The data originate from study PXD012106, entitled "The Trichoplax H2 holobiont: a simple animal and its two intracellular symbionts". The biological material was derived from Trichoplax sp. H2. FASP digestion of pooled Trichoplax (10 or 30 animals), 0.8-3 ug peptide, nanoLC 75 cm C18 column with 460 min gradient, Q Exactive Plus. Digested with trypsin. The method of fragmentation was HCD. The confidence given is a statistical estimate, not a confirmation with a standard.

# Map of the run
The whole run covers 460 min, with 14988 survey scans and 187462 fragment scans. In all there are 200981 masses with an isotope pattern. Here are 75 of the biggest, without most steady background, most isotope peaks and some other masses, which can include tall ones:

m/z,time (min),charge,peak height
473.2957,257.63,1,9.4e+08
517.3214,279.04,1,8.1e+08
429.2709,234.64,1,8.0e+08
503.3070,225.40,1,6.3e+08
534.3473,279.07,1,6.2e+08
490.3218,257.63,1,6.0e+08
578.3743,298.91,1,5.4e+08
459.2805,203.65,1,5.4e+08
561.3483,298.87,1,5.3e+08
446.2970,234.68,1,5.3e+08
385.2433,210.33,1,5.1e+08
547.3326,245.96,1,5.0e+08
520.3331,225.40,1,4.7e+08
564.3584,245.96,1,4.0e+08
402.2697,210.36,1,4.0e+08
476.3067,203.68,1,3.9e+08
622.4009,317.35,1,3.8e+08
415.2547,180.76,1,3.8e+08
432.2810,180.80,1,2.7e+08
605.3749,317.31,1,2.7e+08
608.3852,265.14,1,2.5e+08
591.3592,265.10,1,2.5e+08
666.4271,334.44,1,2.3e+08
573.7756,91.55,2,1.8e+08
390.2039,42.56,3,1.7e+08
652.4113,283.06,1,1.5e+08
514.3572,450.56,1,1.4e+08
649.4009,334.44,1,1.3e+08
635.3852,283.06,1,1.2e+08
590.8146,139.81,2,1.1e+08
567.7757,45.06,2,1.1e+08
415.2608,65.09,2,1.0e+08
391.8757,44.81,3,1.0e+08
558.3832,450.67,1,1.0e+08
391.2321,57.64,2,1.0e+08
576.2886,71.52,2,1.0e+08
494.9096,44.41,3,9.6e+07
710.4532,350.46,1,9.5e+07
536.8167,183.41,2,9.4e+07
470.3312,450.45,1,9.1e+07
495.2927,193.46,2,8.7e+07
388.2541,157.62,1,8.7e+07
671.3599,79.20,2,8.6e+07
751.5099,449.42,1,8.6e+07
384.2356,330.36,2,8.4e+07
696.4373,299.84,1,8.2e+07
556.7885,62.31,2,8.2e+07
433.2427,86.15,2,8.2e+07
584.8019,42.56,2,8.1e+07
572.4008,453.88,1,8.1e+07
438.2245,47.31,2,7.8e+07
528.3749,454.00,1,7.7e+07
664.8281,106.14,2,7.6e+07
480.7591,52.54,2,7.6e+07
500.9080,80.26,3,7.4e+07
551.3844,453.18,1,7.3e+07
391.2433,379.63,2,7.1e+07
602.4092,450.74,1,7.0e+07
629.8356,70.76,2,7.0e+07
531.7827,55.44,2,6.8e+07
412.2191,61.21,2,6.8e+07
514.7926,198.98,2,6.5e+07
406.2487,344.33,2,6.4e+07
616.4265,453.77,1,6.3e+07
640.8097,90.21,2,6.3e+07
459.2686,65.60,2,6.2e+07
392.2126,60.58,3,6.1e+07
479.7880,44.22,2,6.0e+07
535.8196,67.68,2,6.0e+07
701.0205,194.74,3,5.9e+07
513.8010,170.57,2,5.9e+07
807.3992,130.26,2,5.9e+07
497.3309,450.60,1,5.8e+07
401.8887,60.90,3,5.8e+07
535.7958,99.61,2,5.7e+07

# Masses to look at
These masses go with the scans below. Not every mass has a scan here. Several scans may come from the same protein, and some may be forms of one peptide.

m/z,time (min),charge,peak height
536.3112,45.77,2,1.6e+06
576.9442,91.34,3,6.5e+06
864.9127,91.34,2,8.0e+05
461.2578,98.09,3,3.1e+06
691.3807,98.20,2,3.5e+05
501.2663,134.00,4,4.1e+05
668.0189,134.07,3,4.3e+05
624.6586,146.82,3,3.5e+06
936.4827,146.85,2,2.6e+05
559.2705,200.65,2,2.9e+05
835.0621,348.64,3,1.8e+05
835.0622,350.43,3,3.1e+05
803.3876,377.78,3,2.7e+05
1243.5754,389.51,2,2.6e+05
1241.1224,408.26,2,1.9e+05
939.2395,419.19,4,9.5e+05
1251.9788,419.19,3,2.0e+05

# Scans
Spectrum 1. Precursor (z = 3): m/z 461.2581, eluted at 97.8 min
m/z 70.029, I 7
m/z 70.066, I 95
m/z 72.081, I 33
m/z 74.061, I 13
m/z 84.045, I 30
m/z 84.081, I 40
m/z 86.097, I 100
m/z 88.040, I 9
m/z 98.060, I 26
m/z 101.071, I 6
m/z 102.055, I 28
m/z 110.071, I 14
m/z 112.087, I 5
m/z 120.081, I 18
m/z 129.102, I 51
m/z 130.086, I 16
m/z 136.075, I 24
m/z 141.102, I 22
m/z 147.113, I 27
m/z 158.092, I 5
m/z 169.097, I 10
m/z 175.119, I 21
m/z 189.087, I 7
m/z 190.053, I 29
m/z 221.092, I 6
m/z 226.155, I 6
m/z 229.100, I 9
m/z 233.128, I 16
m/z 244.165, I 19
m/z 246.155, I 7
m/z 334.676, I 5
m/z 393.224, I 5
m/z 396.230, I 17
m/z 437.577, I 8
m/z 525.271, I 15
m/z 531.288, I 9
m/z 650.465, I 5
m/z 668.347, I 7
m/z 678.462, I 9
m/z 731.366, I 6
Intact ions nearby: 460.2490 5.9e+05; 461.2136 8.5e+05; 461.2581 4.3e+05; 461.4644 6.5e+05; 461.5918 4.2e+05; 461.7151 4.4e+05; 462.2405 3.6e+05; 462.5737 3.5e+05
Proposed sequence: APYGLIVHGNNVK
Match confidence: 90%
From: Uncharacterized protein (TRIADDRAFT_62513, B3SE08, Trichoplax adhaerens)
Interpreted peaks: immonium P 70.066, immonium V 72.081, y(1) 2+ 74.061, immonium K-NH3 84.081, immonium L/I 86.097, immonium H 110.071, y(1)-H2O 129.102, y(1)-NH3 130.086, immonium Y 136.075, a(2) 141.102, y(1) 147.113, b(2) 169.097, int YG 221.092, y(6) 2+ 334.676, y(12) 3+ 437.577, y(5) 531.288, y(6) 668.347

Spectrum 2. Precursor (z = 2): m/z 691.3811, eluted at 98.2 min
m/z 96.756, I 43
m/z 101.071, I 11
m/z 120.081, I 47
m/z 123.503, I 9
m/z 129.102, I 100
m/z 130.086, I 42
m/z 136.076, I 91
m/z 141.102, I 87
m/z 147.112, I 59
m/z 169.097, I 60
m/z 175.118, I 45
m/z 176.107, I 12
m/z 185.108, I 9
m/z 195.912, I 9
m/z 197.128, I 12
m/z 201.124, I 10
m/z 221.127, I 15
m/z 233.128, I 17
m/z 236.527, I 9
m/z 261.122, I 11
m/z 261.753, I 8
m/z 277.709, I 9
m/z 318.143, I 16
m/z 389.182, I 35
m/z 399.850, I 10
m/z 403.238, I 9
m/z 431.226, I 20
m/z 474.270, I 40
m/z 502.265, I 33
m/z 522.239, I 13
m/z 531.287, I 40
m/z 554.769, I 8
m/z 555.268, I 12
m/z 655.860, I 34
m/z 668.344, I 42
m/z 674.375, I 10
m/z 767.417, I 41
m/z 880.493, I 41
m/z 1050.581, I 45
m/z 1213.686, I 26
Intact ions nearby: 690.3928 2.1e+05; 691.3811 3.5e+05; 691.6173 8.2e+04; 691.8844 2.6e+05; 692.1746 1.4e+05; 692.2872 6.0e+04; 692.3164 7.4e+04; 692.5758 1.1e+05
The same neutral mass as scan 1, at another charge and at about the same time. The peaks in common include scan 1's b(2), y(1), y(5) and y(6).
Proposed sequence: APYGLIVHGNNVK
Match confidence: 99%
From: Uncharacterized protein (TRIADDRAFT_62513, B3SE08, Trichoplax adhaerens)
Interpreted peaks: y(1)-H2O 129.102, y(1)-NH3 130.086, immonium Y 136.076, a(2) 141.102, y(1) 147.112, b(2) 169.097, int PY-CO 233.128, int PY 261.122, int PYG 318.143, b(4) 389.182, int PYGL 431.226, y(4) 474.270, b(5) 502.265, y(5) 531.287, y(12) 2+ 655.860, y(6) 668.344, y(7) 767.417, y(8) 880.493, y(11) 1213.686

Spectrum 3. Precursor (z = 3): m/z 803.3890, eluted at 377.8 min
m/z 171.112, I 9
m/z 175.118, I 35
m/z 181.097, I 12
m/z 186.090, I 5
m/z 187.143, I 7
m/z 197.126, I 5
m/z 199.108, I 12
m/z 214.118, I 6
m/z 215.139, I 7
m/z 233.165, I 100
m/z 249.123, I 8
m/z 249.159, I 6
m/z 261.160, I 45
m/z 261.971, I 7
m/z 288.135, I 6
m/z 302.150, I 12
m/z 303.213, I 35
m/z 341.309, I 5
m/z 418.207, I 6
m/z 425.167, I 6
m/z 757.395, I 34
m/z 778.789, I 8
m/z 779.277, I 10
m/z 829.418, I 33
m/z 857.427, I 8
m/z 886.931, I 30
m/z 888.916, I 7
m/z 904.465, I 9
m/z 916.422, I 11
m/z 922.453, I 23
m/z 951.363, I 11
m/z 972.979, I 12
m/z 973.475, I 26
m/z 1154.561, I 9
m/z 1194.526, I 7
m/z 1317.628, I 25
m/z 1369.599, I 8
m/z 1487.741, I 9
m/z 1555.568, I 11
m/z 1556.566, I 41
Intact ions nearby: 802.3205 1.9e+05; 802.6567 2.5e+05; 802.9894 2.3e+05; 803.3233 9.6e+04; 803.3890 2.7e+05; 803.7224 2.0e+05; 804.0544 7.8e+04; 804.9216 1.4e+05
Proposed sequence: SATGFTAN[+0.9840]GLGIYSYFPNKNER
Match confidence: 99%
From: Uncharacterized protein (TRIADDRAFT_62513, B3SE08, Trichoplax adhaerens)
Interpreted peaks: y(1) 175.118, y(3) 418.207, y(6) 757.395, y(14) 2+ 829.418, y(15) 2+ 886.931, y(7) 904.465, y(16) 2+ 922.453, y(17) 2+ 972.979, y(17) 2+ 13C 973.475, y(9) 1154.561, y(10) 1317.628, y(12) 1487.741

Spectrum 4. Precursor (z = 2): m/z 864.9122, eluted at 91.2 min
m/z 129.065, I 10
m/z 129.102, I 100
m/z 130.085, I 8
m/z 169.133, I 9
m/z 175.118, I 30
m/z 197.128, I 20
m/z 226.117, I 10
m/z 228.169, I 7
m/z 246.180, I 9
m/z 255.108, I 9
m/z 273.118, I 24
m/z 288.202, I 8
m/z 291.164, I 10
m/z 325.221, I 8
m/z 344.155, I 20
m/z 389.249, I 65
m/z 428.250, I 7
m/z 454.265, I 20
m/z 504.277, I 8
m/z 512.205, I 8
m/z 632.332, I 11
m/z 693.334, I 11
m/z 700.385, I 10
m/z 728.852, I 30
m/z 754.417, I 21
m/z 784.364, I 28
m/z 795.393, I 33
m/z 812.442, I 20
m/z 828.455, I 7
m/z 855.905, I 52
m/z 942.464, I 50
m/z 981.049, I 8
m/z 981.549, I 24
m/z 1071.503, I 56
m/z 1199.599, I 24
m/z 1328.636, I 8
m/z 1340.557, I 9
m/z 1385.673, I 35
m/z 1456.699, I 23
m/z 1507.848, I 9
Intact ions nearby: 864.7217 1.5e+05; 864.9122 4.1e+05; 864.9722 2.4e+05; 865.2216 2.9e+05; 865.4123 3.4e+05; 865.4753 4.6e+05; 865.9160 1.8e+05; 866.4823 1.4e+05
Proposed sequence: GSQAGEKEFYQDTIR
Match confidence: 99%
From: Uncharacterized protein (TRIADDRAFT_62513, B3SE08, Trichoplax adhaerens)
Interpreted peaks: int AG 129.065, y(1) 175.118, b(3)-H2O 255.108, b(3) 273.118, y(2) 288.202, b(4) 344.155, y(3) 389.249, y(4) 504.277, b(6)-H2O 512.205, y(5) 632.332, y(11) 2+ 693.334, y(12) 2+ 728.852, y(13)-NH3 2+ 784.364, y(6) 795.393, precursor-H2O 2+ 855.905, y(7) 942.464, y(8) 1071.503, y(9) 1199.599, y(10) 1328.636, b(12) 1340.557, y(11) 1385.673, y(12) 1456.699

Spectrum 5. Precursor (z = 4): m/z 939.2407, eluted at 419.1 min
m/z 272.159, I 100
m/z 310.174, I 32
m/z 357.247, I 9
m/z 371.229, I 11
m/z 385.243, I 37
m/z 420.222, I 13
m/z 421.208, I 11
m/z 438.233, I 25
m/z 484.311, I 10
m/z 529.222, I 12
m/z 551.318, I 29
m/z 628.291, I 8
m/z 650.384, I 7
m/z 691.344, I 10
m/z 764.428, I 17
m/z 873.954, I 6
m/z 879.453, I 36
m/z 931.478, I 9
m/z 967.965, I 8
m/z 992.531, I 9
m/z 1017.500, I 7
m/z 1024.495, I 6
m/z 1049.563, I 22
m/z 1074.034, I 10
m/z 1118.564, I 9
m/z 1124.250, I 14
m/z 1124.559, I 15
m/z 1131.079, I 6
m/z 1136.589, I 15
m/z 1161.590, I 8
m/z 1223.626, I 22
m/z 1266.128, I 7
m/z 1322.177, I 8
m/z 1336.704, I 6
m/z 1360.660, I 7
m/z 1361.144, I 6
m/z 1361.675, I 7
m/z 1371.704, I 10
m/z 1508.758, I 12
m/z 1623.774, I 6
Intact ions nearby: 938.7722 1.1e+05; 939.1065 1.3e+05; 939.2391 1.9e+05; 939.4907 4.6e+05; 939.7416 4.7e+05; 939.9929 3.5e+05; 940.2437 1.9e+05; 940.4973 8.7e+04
Proposed sequence: SAIIVDAENVVLTHGLTHFLDGDLSSGIDNVIQYK
Match confidence: 99%
From: Uncharacterized protein (TRIADDRAFT_62513, B3SE08, Trichoplax adhaerens)
Interpreted peaks: b(3) 272.159, y(2) 310.174, a(4) 357.247, b(4) 385.243, y(3)-H2O 420.222, y(3)-NH3 421.208, y(3) 438.233, b(5) 484.311, y(4) 551.318, y(5) 650.384, y(6) 764.428, y(7) 879.453, y(8) 992.531, y(9) 1049.563, y(10) 1136.589, y(32) 3+ 1161.590, y(11) 1223.626, y(24) 2+ 1322.177, y(12) 1336.704, y(25) 2+ 1371.704, y(14) 1508.758, y(15) 1623.774

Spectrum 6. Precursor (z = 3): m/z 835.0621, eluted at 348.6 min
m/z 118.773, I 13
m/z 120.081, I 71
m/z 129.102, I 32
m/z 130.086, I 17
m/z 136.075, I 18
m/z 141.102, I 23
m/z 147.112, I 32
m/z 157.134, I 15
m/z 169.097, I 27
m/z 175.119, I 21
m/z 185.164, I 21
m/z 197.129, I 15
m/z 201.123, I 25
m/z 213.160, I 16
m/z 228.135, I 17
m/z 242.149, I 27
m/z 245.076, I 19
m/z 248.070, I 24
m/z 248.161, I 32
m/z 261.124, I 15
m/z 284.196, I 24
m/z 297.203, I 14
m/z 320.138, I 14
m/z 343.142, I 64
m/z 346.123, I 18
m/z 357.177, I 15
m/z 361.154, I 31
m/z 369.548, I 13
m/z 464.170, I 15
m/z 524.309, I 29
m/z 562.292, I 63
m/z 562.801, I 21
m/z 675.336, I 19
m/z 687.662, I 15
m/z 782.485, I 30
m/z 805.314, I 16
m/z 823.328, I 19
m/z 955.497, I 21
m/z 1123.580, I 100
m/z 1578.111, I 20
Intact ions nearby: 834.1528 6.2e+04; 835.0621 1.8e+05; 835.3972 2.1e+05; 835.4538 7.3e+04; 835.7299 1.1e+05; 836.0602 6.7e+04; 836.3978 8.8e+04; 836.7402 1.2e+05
Proposed sequence: C[+57.0215]SLPYSDLVDETPAC[+57.0215]ASLYITK
Match confidence: 90%
From: Uncharacterized protein (TRIADDRAFT_62513, B3SE08, Trichoplax adhaerens)
Interpreted peaks: y(1)-H2O 129.102, y(1)-NH3 130.086, immonium Y 136.075, int PA-CO 141.102, y(1) 147.112, int PA 169.097, int LV-CO 185.164, int SL 201.123, int LV 213.160, int DE 245.076, b(2) 248.070, y(2) 248.161, int PY 261.124, b(3)-H2O 343.142, int DET 346.123, b(3) 361.154, y(4) 524.309, y(10) 2+ 562.292, int PYSDLV 675.336, b(7)-H2O 805.314, b(7) 823.328, y(8) 955.497, y(10) 1123.580

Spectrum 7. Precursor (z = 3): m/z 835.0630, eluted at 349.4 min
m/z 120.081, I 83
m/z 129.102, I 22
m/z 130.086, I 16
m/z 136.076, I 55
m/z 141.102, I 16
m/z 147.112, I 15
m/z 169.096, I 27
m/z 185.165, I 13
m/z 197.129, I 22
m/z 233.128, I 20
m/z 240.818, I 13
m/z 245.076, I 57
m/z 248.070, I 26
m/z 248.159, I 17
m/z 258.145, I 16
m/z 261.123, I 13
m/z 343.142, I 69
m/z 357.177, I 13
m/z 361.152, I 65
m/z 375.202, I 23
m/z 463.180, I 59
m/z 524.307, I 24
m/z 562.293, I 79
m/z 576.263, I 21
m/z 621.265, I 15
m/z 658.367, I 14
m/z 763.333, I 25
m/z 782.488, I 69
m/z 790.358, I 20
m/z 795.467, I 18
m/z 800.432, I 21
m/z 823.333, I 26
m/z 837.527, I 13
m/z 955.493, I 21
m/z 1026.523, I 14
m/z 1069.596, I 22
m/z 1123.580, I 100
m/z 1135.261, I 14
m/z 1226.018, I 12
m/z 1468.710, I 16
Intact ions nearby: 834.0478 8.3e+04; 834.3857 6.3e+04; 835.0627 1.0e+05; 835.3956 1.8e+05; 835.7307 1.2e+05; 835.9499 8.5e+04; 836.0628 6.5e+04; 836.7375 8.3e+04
Same precursor as scan 6. Recurring here: scan 6's b(3), b(7), y(1), y(2), y(4), y(8), y(10) and y(10) 2+.
Proposed sequence: C[+57.0215]SLPYSDLVDETPAC[+57.0215]ASLYITK
Match confidence: 99%
From: Uncharacterized protein (TRIADDRAFT_62513, B3SE08, Trichoplax adhaerens)
Interpreted peaks: y(1)-H2O 129.102, y(1)-NH3 130.086, immonium Y 136.076, int PA-CO 141.102, y(1) 147.112, int PA 169.096, int PY-CO 233.128, int DE 245.076, b(2) 248.070, y(2) 248.159, int PY 261.123, b(3)-H2O 343.142, b(3) 361.152, int PYSD 463.180, y(4) 524.307, y(10) 2+ 562.293, int PYSDL 576.263, b(5) 621.265, y(7) 795.467, b(7) 823.333, y(8) 955.493, y(9) 1026.523, y(10) 1123.580, y(13) 1468.710

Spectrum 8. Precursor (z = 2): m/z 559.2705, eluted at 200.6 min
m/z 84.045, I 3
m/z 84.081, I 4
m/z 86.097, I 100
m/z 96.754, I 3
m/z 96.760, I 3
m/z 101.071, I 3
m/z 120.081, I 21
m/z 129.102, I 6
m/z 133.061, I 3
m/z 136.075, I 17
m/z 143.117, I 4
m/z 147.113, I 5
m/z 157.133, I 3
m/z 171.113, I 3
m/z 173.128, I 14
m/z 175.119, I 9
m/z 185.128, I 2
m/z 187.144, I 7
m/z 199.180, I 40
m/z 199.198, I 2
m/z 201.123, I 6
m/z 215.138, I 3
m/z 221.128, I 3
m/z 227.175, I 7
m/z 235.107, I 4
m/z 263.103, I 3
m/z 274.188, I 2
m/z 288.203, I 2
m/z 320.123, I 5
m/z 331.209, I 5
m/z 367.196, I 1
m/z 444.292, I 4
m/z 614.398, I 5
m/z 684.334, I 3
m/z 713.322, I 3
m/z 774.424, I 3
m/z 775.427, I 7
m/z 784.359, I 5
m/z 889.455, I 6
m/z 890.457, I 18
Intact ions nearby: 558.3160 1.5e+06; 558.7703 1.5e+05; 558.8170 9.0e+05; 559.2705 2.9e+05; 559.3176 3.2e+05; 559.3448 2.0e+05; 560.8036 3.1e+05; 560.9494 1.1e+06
Proposed sequence: IGYAFDEFR
Match confidence: 99%
From: Uncharacterized protein (TRIADDRAFT_62513, B3SE08, Trichoplax adhaerens)
Interpreted peaks: immonium E-H2O 84.045, immonium L/I 86.097, immonium F 120.081, immonium Y 136.075, a(2) 143.117, b(2) 171.113, y(1) 175.119, int YA 235.107, int FD 263.103, y(5) 713.322, y(6) 784.359

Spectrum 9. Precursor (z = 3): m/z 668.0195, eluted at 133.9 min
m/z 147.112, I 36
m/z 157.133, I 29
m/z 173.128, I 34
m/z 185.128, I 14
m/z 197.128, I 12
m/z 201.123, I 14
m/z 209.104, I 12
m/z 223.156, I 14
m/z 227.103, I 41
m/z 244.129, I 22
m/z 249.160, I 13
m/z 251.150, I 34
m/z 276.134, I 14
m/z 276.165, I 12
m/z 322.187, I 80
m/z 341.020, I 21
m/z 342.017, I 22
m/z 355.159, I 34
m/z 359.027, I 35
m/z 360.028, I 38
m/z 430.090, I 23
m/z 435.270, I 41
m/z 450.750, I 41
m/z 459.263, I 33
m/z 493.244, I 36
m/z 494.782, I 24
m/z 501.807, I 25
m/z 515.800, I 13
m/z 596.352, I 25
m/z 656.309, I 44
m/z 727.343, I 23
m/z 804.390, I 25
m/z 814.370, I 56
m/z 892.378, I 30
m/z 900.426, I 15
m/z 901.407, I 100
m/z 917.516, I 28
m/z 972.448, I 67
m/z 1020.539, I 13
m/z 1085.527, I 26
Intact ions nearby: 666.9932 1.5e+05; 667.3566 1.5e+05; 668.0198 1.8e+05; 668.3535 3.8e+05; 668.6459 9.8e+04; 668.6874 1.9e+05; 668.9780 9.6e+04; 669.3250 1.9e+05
Proposed sequence: IAHIKPEQIASSAYSC[+57.0215]VK
Match confidence: 99%
From: Uncharacterized protein (TRIADDRAFT_62513, B3SE08, Trichoplax adhaerens)
Interpreted peaks: y(1) 147.112, a(2) 157.133, b(2) 185.128, int AH 209.104, int HI-CO 223.156, int PE 227.103, int HI 251.150, b(3) 322.187, int PEQ 355.159, b(4) 435.270, b(8)-NH3 2+ 450.750, b(8) 2+ 459.263, y(4) 493.244, b(9) 2+ 515.800, y(5) 656.309, y(6) 727.343, y(7) 814.370, y(8) 901.407, b(8) 917.516, y(9) 972.448, y(10) 1085.527

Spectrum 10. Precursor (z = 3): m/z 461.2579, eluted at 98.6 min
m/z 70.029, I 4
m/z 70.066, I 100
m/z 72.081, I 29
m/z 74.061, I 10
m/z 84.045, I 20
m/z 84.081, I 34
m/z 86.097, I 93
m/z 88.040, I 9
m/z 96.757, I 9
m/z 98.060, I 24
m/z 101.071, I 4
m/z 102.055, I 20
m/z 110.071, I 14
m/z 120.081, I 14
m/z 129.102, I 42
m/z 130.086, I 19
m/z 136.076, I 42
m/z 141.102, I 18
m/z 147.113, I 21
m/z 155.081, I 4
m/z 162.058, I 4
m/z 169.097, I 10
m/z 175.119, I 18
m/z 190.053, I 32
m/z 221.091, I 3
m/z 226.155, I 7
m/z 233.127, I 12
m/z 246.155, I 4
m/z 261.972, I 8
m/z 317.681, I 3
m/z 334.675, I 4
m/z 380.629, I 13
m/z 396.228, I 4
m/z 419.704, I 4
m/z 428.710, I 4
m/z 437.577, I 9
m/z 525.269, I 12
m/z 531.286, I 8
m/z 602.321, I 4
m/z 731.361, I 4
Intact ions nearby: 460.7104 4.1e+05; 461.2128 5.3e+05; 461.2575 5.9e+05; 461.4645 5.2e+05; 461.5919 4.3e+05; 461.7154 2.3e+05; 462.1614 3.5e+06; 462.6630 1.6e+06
Same precursor as scan 1. The peaks in common include that scan's b(2), y(1), y(1) 2+, y(5), y(6) 2+ and y(12) 3+.
Proposed sequence: APYGLIVHGNNVK
Match confidence: 90%
From: Uncharacterized protein (TRIADDRAFT_62513, B3SE08, Trichoplax adhaerens)
Interpreted peaks: immonium P 70.066, immonium V 72.081, y(1) 2+ 74.061, immonium K-NH3 84.081, immonium L/I 86.097, immonium H 110.071, y(1)-H2O 129.102, y(1)-NH3 130.086, immonium Y 136.076, a(2) 141.102, y(1) 147.113, b(2) 169.097, int YG 221.091, y(6) 2+ 334.675, y(12) 3+ 437.577, y(5) 531.286

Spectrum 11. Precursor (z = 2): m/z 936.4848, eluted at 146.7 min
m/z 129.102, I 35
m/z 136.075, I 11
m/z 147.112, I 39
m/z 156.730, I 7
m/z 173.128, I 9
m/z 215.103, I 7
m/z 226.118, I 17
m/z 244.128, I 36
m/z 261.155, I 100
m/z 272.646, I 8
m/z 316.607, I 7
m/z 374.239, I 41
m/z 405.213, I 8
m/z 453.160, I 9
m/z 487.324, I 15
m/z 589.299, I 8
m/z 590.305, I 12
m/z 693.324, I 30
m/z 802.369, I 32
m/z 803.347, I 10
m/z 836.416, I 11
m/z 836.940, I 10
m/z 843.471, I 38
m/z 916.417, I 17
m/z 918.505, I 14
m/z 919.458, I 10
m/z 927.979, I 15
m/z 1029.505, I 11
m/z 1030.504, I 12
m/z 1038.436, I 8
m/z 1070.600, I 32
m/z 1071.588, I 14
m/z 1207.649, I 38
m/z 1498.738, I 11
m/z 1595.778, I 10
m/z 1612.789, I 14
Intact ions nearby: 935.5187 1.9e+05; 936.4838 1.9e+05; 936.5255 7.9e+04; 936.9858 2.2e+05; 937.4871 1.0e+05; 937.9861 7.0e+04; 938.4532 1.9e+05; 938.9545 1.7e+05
Proposed sequence: ISSYDVHNINNQLINK
Match confidence: 99%
From: Uncharacterized protein (TRIADDRAFT_62513, B3SE08, Trichoplax adhaerens)
Interpreted peaks: y(1)-H2O 129.102, immonium Y 136.075, y(1) 147.112, a(2) 173.128, int DV 215.103, y(2)-NH3 244.128, y(2) 261.155, y(3) 374.239, int SSYD 453.160, y(4) 487.324, b(12) 2+ 693.324, b(7) 802.369, y(14) 2+ 836.416, y(7) 843.471, b(8) 916.417, precursor-NH3 2+ 927.979, b(9) 1029.505, b(9) 13C 1030.504, y(9) 1070.600, y(10) 1207.649, b(13) 1498.738

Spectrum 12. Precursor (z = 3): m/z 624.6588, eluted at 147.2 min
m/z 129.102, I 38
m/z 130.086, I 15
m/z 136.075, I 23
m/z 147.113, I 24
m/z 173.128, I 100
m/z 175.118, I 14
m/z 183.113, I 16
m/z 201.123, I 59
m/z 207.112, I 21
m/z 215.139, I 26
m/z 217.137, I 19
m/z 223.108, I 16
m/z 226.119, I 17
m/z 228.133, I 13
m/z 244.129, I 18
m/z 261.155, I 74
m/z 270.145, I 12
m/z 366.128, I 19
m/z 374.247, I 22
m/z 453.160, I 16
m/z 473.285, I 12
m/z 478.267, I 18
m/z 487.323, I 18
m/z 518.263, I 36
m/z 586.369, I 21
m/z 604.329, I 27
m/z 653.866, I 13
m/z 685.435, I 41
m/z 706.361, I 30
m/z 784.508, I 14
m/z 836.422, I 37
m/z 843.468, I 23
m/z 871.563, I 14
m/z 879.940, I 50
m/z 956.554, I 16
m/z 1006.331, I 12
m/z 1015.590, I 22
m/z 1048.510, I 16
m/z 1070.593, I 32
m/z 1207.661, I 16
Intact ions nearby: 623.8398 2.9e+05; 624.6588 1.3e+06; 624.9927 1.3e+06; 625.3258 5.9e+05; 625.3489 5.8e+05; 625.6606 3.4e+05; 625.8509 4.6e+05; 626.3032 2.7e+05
The same neutral mass as scan 11, in a different charge state. The peaks in common include that scan's y(1), y(2), y(4), y(7), y(9), y(10) and y(14) 2+.
Proposed sequence: ISSYDVHNINNQLINK
Match confidence: 99%
From: Uncharacterized protein (TRIADDRAFT_62513, B3SE08, Trichoplax adhaerens)
Interpreted peaks: y(1)-H2O 129.102, y(1)-NH3 130.086, immonium Y 136.075, y(1) 147.113, a(2) 173.128, b(2)-H2O 183.113, b(2) 201.123, int NI 228.133, y(2)-NH3 244.129, y(2) 261.155, b(3)-H2O 270.145, int SYD 366.128, int SSYD 453.160, y(4) 487.323, y(10) 2+ 604.329, y(11) 2+ 653.866, y(14) 2+ 836.422, y(7) 843.468, y(15) 2+ 879.940, y(8) 956.554, y(9) 1070.593, y(10) 1207.661
Likely interfering peptide: FSGSSVVIVAQR [z=2] - y(1) 175.118, y(4) 473.285, y(5) 586.369, y(6) 685.435, y(7) 784.508, y(10) 1015.590

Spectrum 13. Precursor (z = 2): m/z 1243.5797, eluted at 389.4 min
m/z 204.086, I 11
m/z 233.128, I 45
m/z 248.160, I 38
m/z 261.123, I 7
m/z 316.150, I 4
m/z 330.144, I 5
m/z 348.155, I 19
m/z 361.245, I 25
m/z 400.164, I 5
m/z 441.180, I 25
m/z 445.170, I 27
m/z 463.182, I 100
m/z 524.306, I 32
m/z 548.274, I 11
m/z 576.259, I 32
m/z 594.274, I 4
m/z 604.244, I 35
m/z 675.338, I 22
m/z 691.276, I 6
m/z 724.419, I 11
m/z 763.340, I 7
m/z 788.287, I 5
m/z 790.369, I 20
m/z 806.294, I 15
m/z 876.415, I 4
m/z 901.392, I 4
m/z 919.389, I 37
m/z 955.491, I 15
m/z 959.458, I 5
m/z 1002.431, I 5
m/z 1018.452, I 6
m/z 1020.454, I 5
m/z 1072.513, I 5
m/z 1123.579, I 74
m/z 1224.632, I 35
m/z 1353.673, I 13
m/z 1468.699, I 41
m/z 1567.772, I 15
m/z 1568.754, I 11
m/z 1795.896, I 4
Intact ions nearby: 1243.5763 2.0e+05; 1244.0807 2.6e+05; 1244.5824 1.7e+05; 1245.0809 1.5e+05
Against scan 6, the neutral mass is about 17.02 Da lighter. Recurring here: scan 6's y(2), y(4), y(8) and y(10). Moved by the same mass: scan 6's b(7) to 806.294.
Proposed sequence: C[+39.9949]SLPYSDLVDETPAC[+57.0215]ASLYITK
Match confidence: 70%
From: Uncharacterized protein (TRIADDRAFT_62513, B3SE08, Trichoplax adhaerens), if the peptide is right
Interpreted peaks: int PY-CO 233.128, y(2) 248.160, int PY 261.123, int SDL 316.150, int PYS-H2O 330.144, int PYS 348.155, y(3) 361.245, int PAC[+57.0215]A 400.164, b(4) 441.180, int PYSD 463.182, y(4) 524.306, b(5) 604.244, int PYSDLV 675.338, b(6) 691.276, y(6) 724.419, b(7)-H2O 788.287, b(7) 806.294, b(8) 919.389, y(8) 955.491, b(9) 1018.452, y(10) 1123.579, y(11) 1224.632, y(12) 1353.673, y(13) 1468.699, y(14) 1567.772, y(16) 1795.896

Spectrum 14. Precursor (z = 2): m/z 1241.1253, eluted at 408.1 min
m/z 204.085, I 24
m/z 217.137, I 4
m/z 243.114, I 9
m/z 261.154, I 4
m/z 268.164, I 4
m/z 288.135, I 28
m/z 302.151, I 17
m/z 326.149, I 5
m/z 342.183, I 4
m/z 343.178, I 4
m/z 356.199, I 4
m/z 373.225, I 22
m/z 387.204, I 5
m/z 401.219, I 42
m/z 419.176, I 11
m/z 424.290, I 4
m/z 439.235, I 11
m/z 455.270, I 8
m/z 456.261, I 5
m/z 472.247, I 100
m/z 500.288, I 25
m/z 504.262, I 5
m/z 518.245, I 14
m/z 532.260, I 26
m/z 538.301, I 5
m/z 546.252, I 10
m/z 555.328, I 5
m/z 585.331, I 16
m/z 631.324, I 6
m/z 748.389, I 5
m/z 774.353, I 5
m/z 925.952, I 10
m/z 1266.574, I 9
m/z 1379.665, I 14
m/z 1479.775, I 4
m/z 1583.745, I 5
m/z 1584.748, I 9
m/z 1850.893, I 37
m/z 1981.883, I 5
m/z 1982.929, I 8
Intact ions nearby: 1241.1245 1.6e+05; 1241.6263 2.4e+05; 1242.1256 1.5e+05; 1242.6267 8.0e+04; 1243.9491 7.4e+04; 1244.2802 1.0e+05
Proposed sequence: VGMIVMPGIYDLDDTLYIPNNK
Match confidence: 90%
From: Uncharacterized protein (TRIADDRAFT_62513, B3SE08, Trichoplax adhaerens)
Interpreted peaks: y(2) 261.154, int PGI 268.164, b(3) 288.135, int GMI 302.151, a(4) 373.225, b(4) 401.219, y(4) 472.247, b(5) 500.288, int PGIYD 546.252, y(5) 585.331, b(6) 631.324, y(6) 748.389, y(16) 2+ 925.952, y(13) 1583.745, y(13) 13C 1584.748, y(16) 1850.893

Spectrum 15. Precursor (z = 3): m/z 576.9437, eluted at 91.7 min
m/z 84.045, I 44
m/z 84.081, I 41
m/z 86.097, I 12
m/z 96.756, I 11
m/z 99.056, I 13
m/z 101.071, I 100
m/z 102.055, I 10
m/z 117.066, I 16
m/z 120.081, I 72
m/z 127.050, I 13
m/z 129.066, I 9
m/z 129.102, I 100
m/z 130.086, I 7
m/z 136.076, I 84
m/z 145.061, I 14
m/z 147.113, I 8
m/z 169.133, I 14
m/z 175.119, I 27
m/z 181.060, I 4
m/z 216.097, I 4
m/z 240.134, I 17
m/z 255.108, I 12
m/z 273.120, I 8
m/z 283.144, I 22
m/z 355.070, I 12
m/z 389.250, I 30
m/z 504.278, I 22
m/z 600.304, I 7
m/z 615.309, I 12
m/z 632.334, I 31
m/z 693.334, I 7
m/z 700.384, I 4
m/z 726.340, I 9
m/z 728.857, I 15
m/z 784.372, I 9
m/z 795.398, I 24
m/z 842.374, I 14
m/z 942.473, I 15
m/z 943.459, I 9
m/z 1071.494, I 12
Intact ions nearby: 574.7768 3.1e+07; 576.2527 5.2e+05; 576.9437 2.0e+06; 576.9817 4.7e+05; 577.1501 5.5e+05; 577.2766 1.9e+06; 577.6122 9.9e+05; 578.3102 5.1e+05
The same neutral mass as scan 4, in a different charge state. Shared peaks include that scan's y(1), y(3), y(4), y(5), y(6), y(7), y(11) 2+ and y(12) 2+.
Proposed sequence: GSQAGEKEFYQDTIR
Match confidence: 99%
From: Uncharacterized protein (TRIADDRAFT_62513, B3SE08, Trichoplax adhaerens)
Interpreted peaks: immonium E-H2O 84.045, immonium K-NH3 84.081, immonium L/I 86.097, immonium Q 101.071, immonium E 102.055, a(2) 117.066, immonium F 120.081, b(2)-H2O 127.050, int AG 129.066, immonium Y 136.076, b(2) 145.061, y(1) 175.119, int SQ 216.097, b(3)-H2O 255.108, b(3) 273.120, y(3) 389.250, y(4) 504.278, y(9) 2+ 600.304, y(5)-NH3 615.309, y(5) 632.334, y(11) 2+ 693.334, y(12) 2+ 728.857, y(13)-NH3 2+ 784.372, y(6) 795.398, y(7) 942.473

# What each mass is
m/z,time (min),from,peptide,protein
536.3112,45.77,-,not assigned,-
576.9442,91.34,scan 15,GSQAGEKEFYQDTIR,Uncharacterized protein (B3SE08)
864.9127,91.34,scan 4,GSQAGEKEFYQDTIR,Uncharacterized protein (B3SE08)
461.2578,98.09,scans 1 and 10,APYGLIVHGNNVK,Uncharacterized protein (B3SE08)
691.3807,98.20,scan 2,APYGLIVHGNNVK,Uncharacterized protein (B3SE08)
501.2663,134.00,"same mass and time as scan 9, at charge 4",IAHIKPEQIASSAYSC[+57.0215]VK,Uncharacterized protein (B3SE08)
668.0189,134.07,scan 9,IAHIKPEQIASSAYSC[+57.0215]VK,Uncharacterized protein (B3SE08)
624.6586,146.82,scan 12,ISSYDVHNINNQLINK,Uncharacterized protein (B3SE08)
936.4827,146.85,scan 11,ISSYDVHNINNQLINK,Uncharacterized protein (B3SE08)
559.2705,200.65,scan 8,IGYAFDEFR,Uncharacterized protein (B3SE08)
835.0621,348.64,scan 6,C[+57.0215]SLPYSDLVDETPAC[+57.0215]ASLYITK,Uncharacterized protein (B3SE08)
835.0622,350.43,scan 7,C[+57.0215]SLPYSDLVDETPAC[+57.0215]ASLYITK,Uncharacterized protein (B3SE08)
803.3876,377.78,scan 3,SATGFTAN[+0.9840]GLGIYSYFPNKNER,Uncharacterized protein (B3SE08)
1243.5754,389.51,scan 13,C[+39.9949]SLPYSDLVDETPAC[+57.0215]ASLYITK (uncertain),"Uncharacterized protein (B3SE08), if the peptide is right"
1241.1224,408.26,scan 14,VGMIVMPGIYDLDDTLYIPNNK,Uncharacterized protein (B3SE08)
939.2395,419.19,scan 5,SAIIVDAENVVLTHGLTHFLDGDLSSGIDNVIQYK,Uncharacterized protein (B3SE08)
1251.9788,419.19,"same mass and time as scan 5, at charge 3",SAIIVDAENVVLTHGLTHFLDGDLSSGIDNVIQYK,Uncharacterized protein (B3SE08)

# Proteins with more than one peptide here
- Scans 1, 2, 3, 4, 5, 6, 7, 8, 9, 10, 11, 12, 14 and 15: 9 peptides of Uncharacterized protein (TRIADDRAFT_62513, B3SE08, Trichoplax adhaerens). These scans cover residues 310-347, 421-438, 470-482, 524-582, 585-619 and 637-645 of its 657 residues. Scan 13 may belong here too.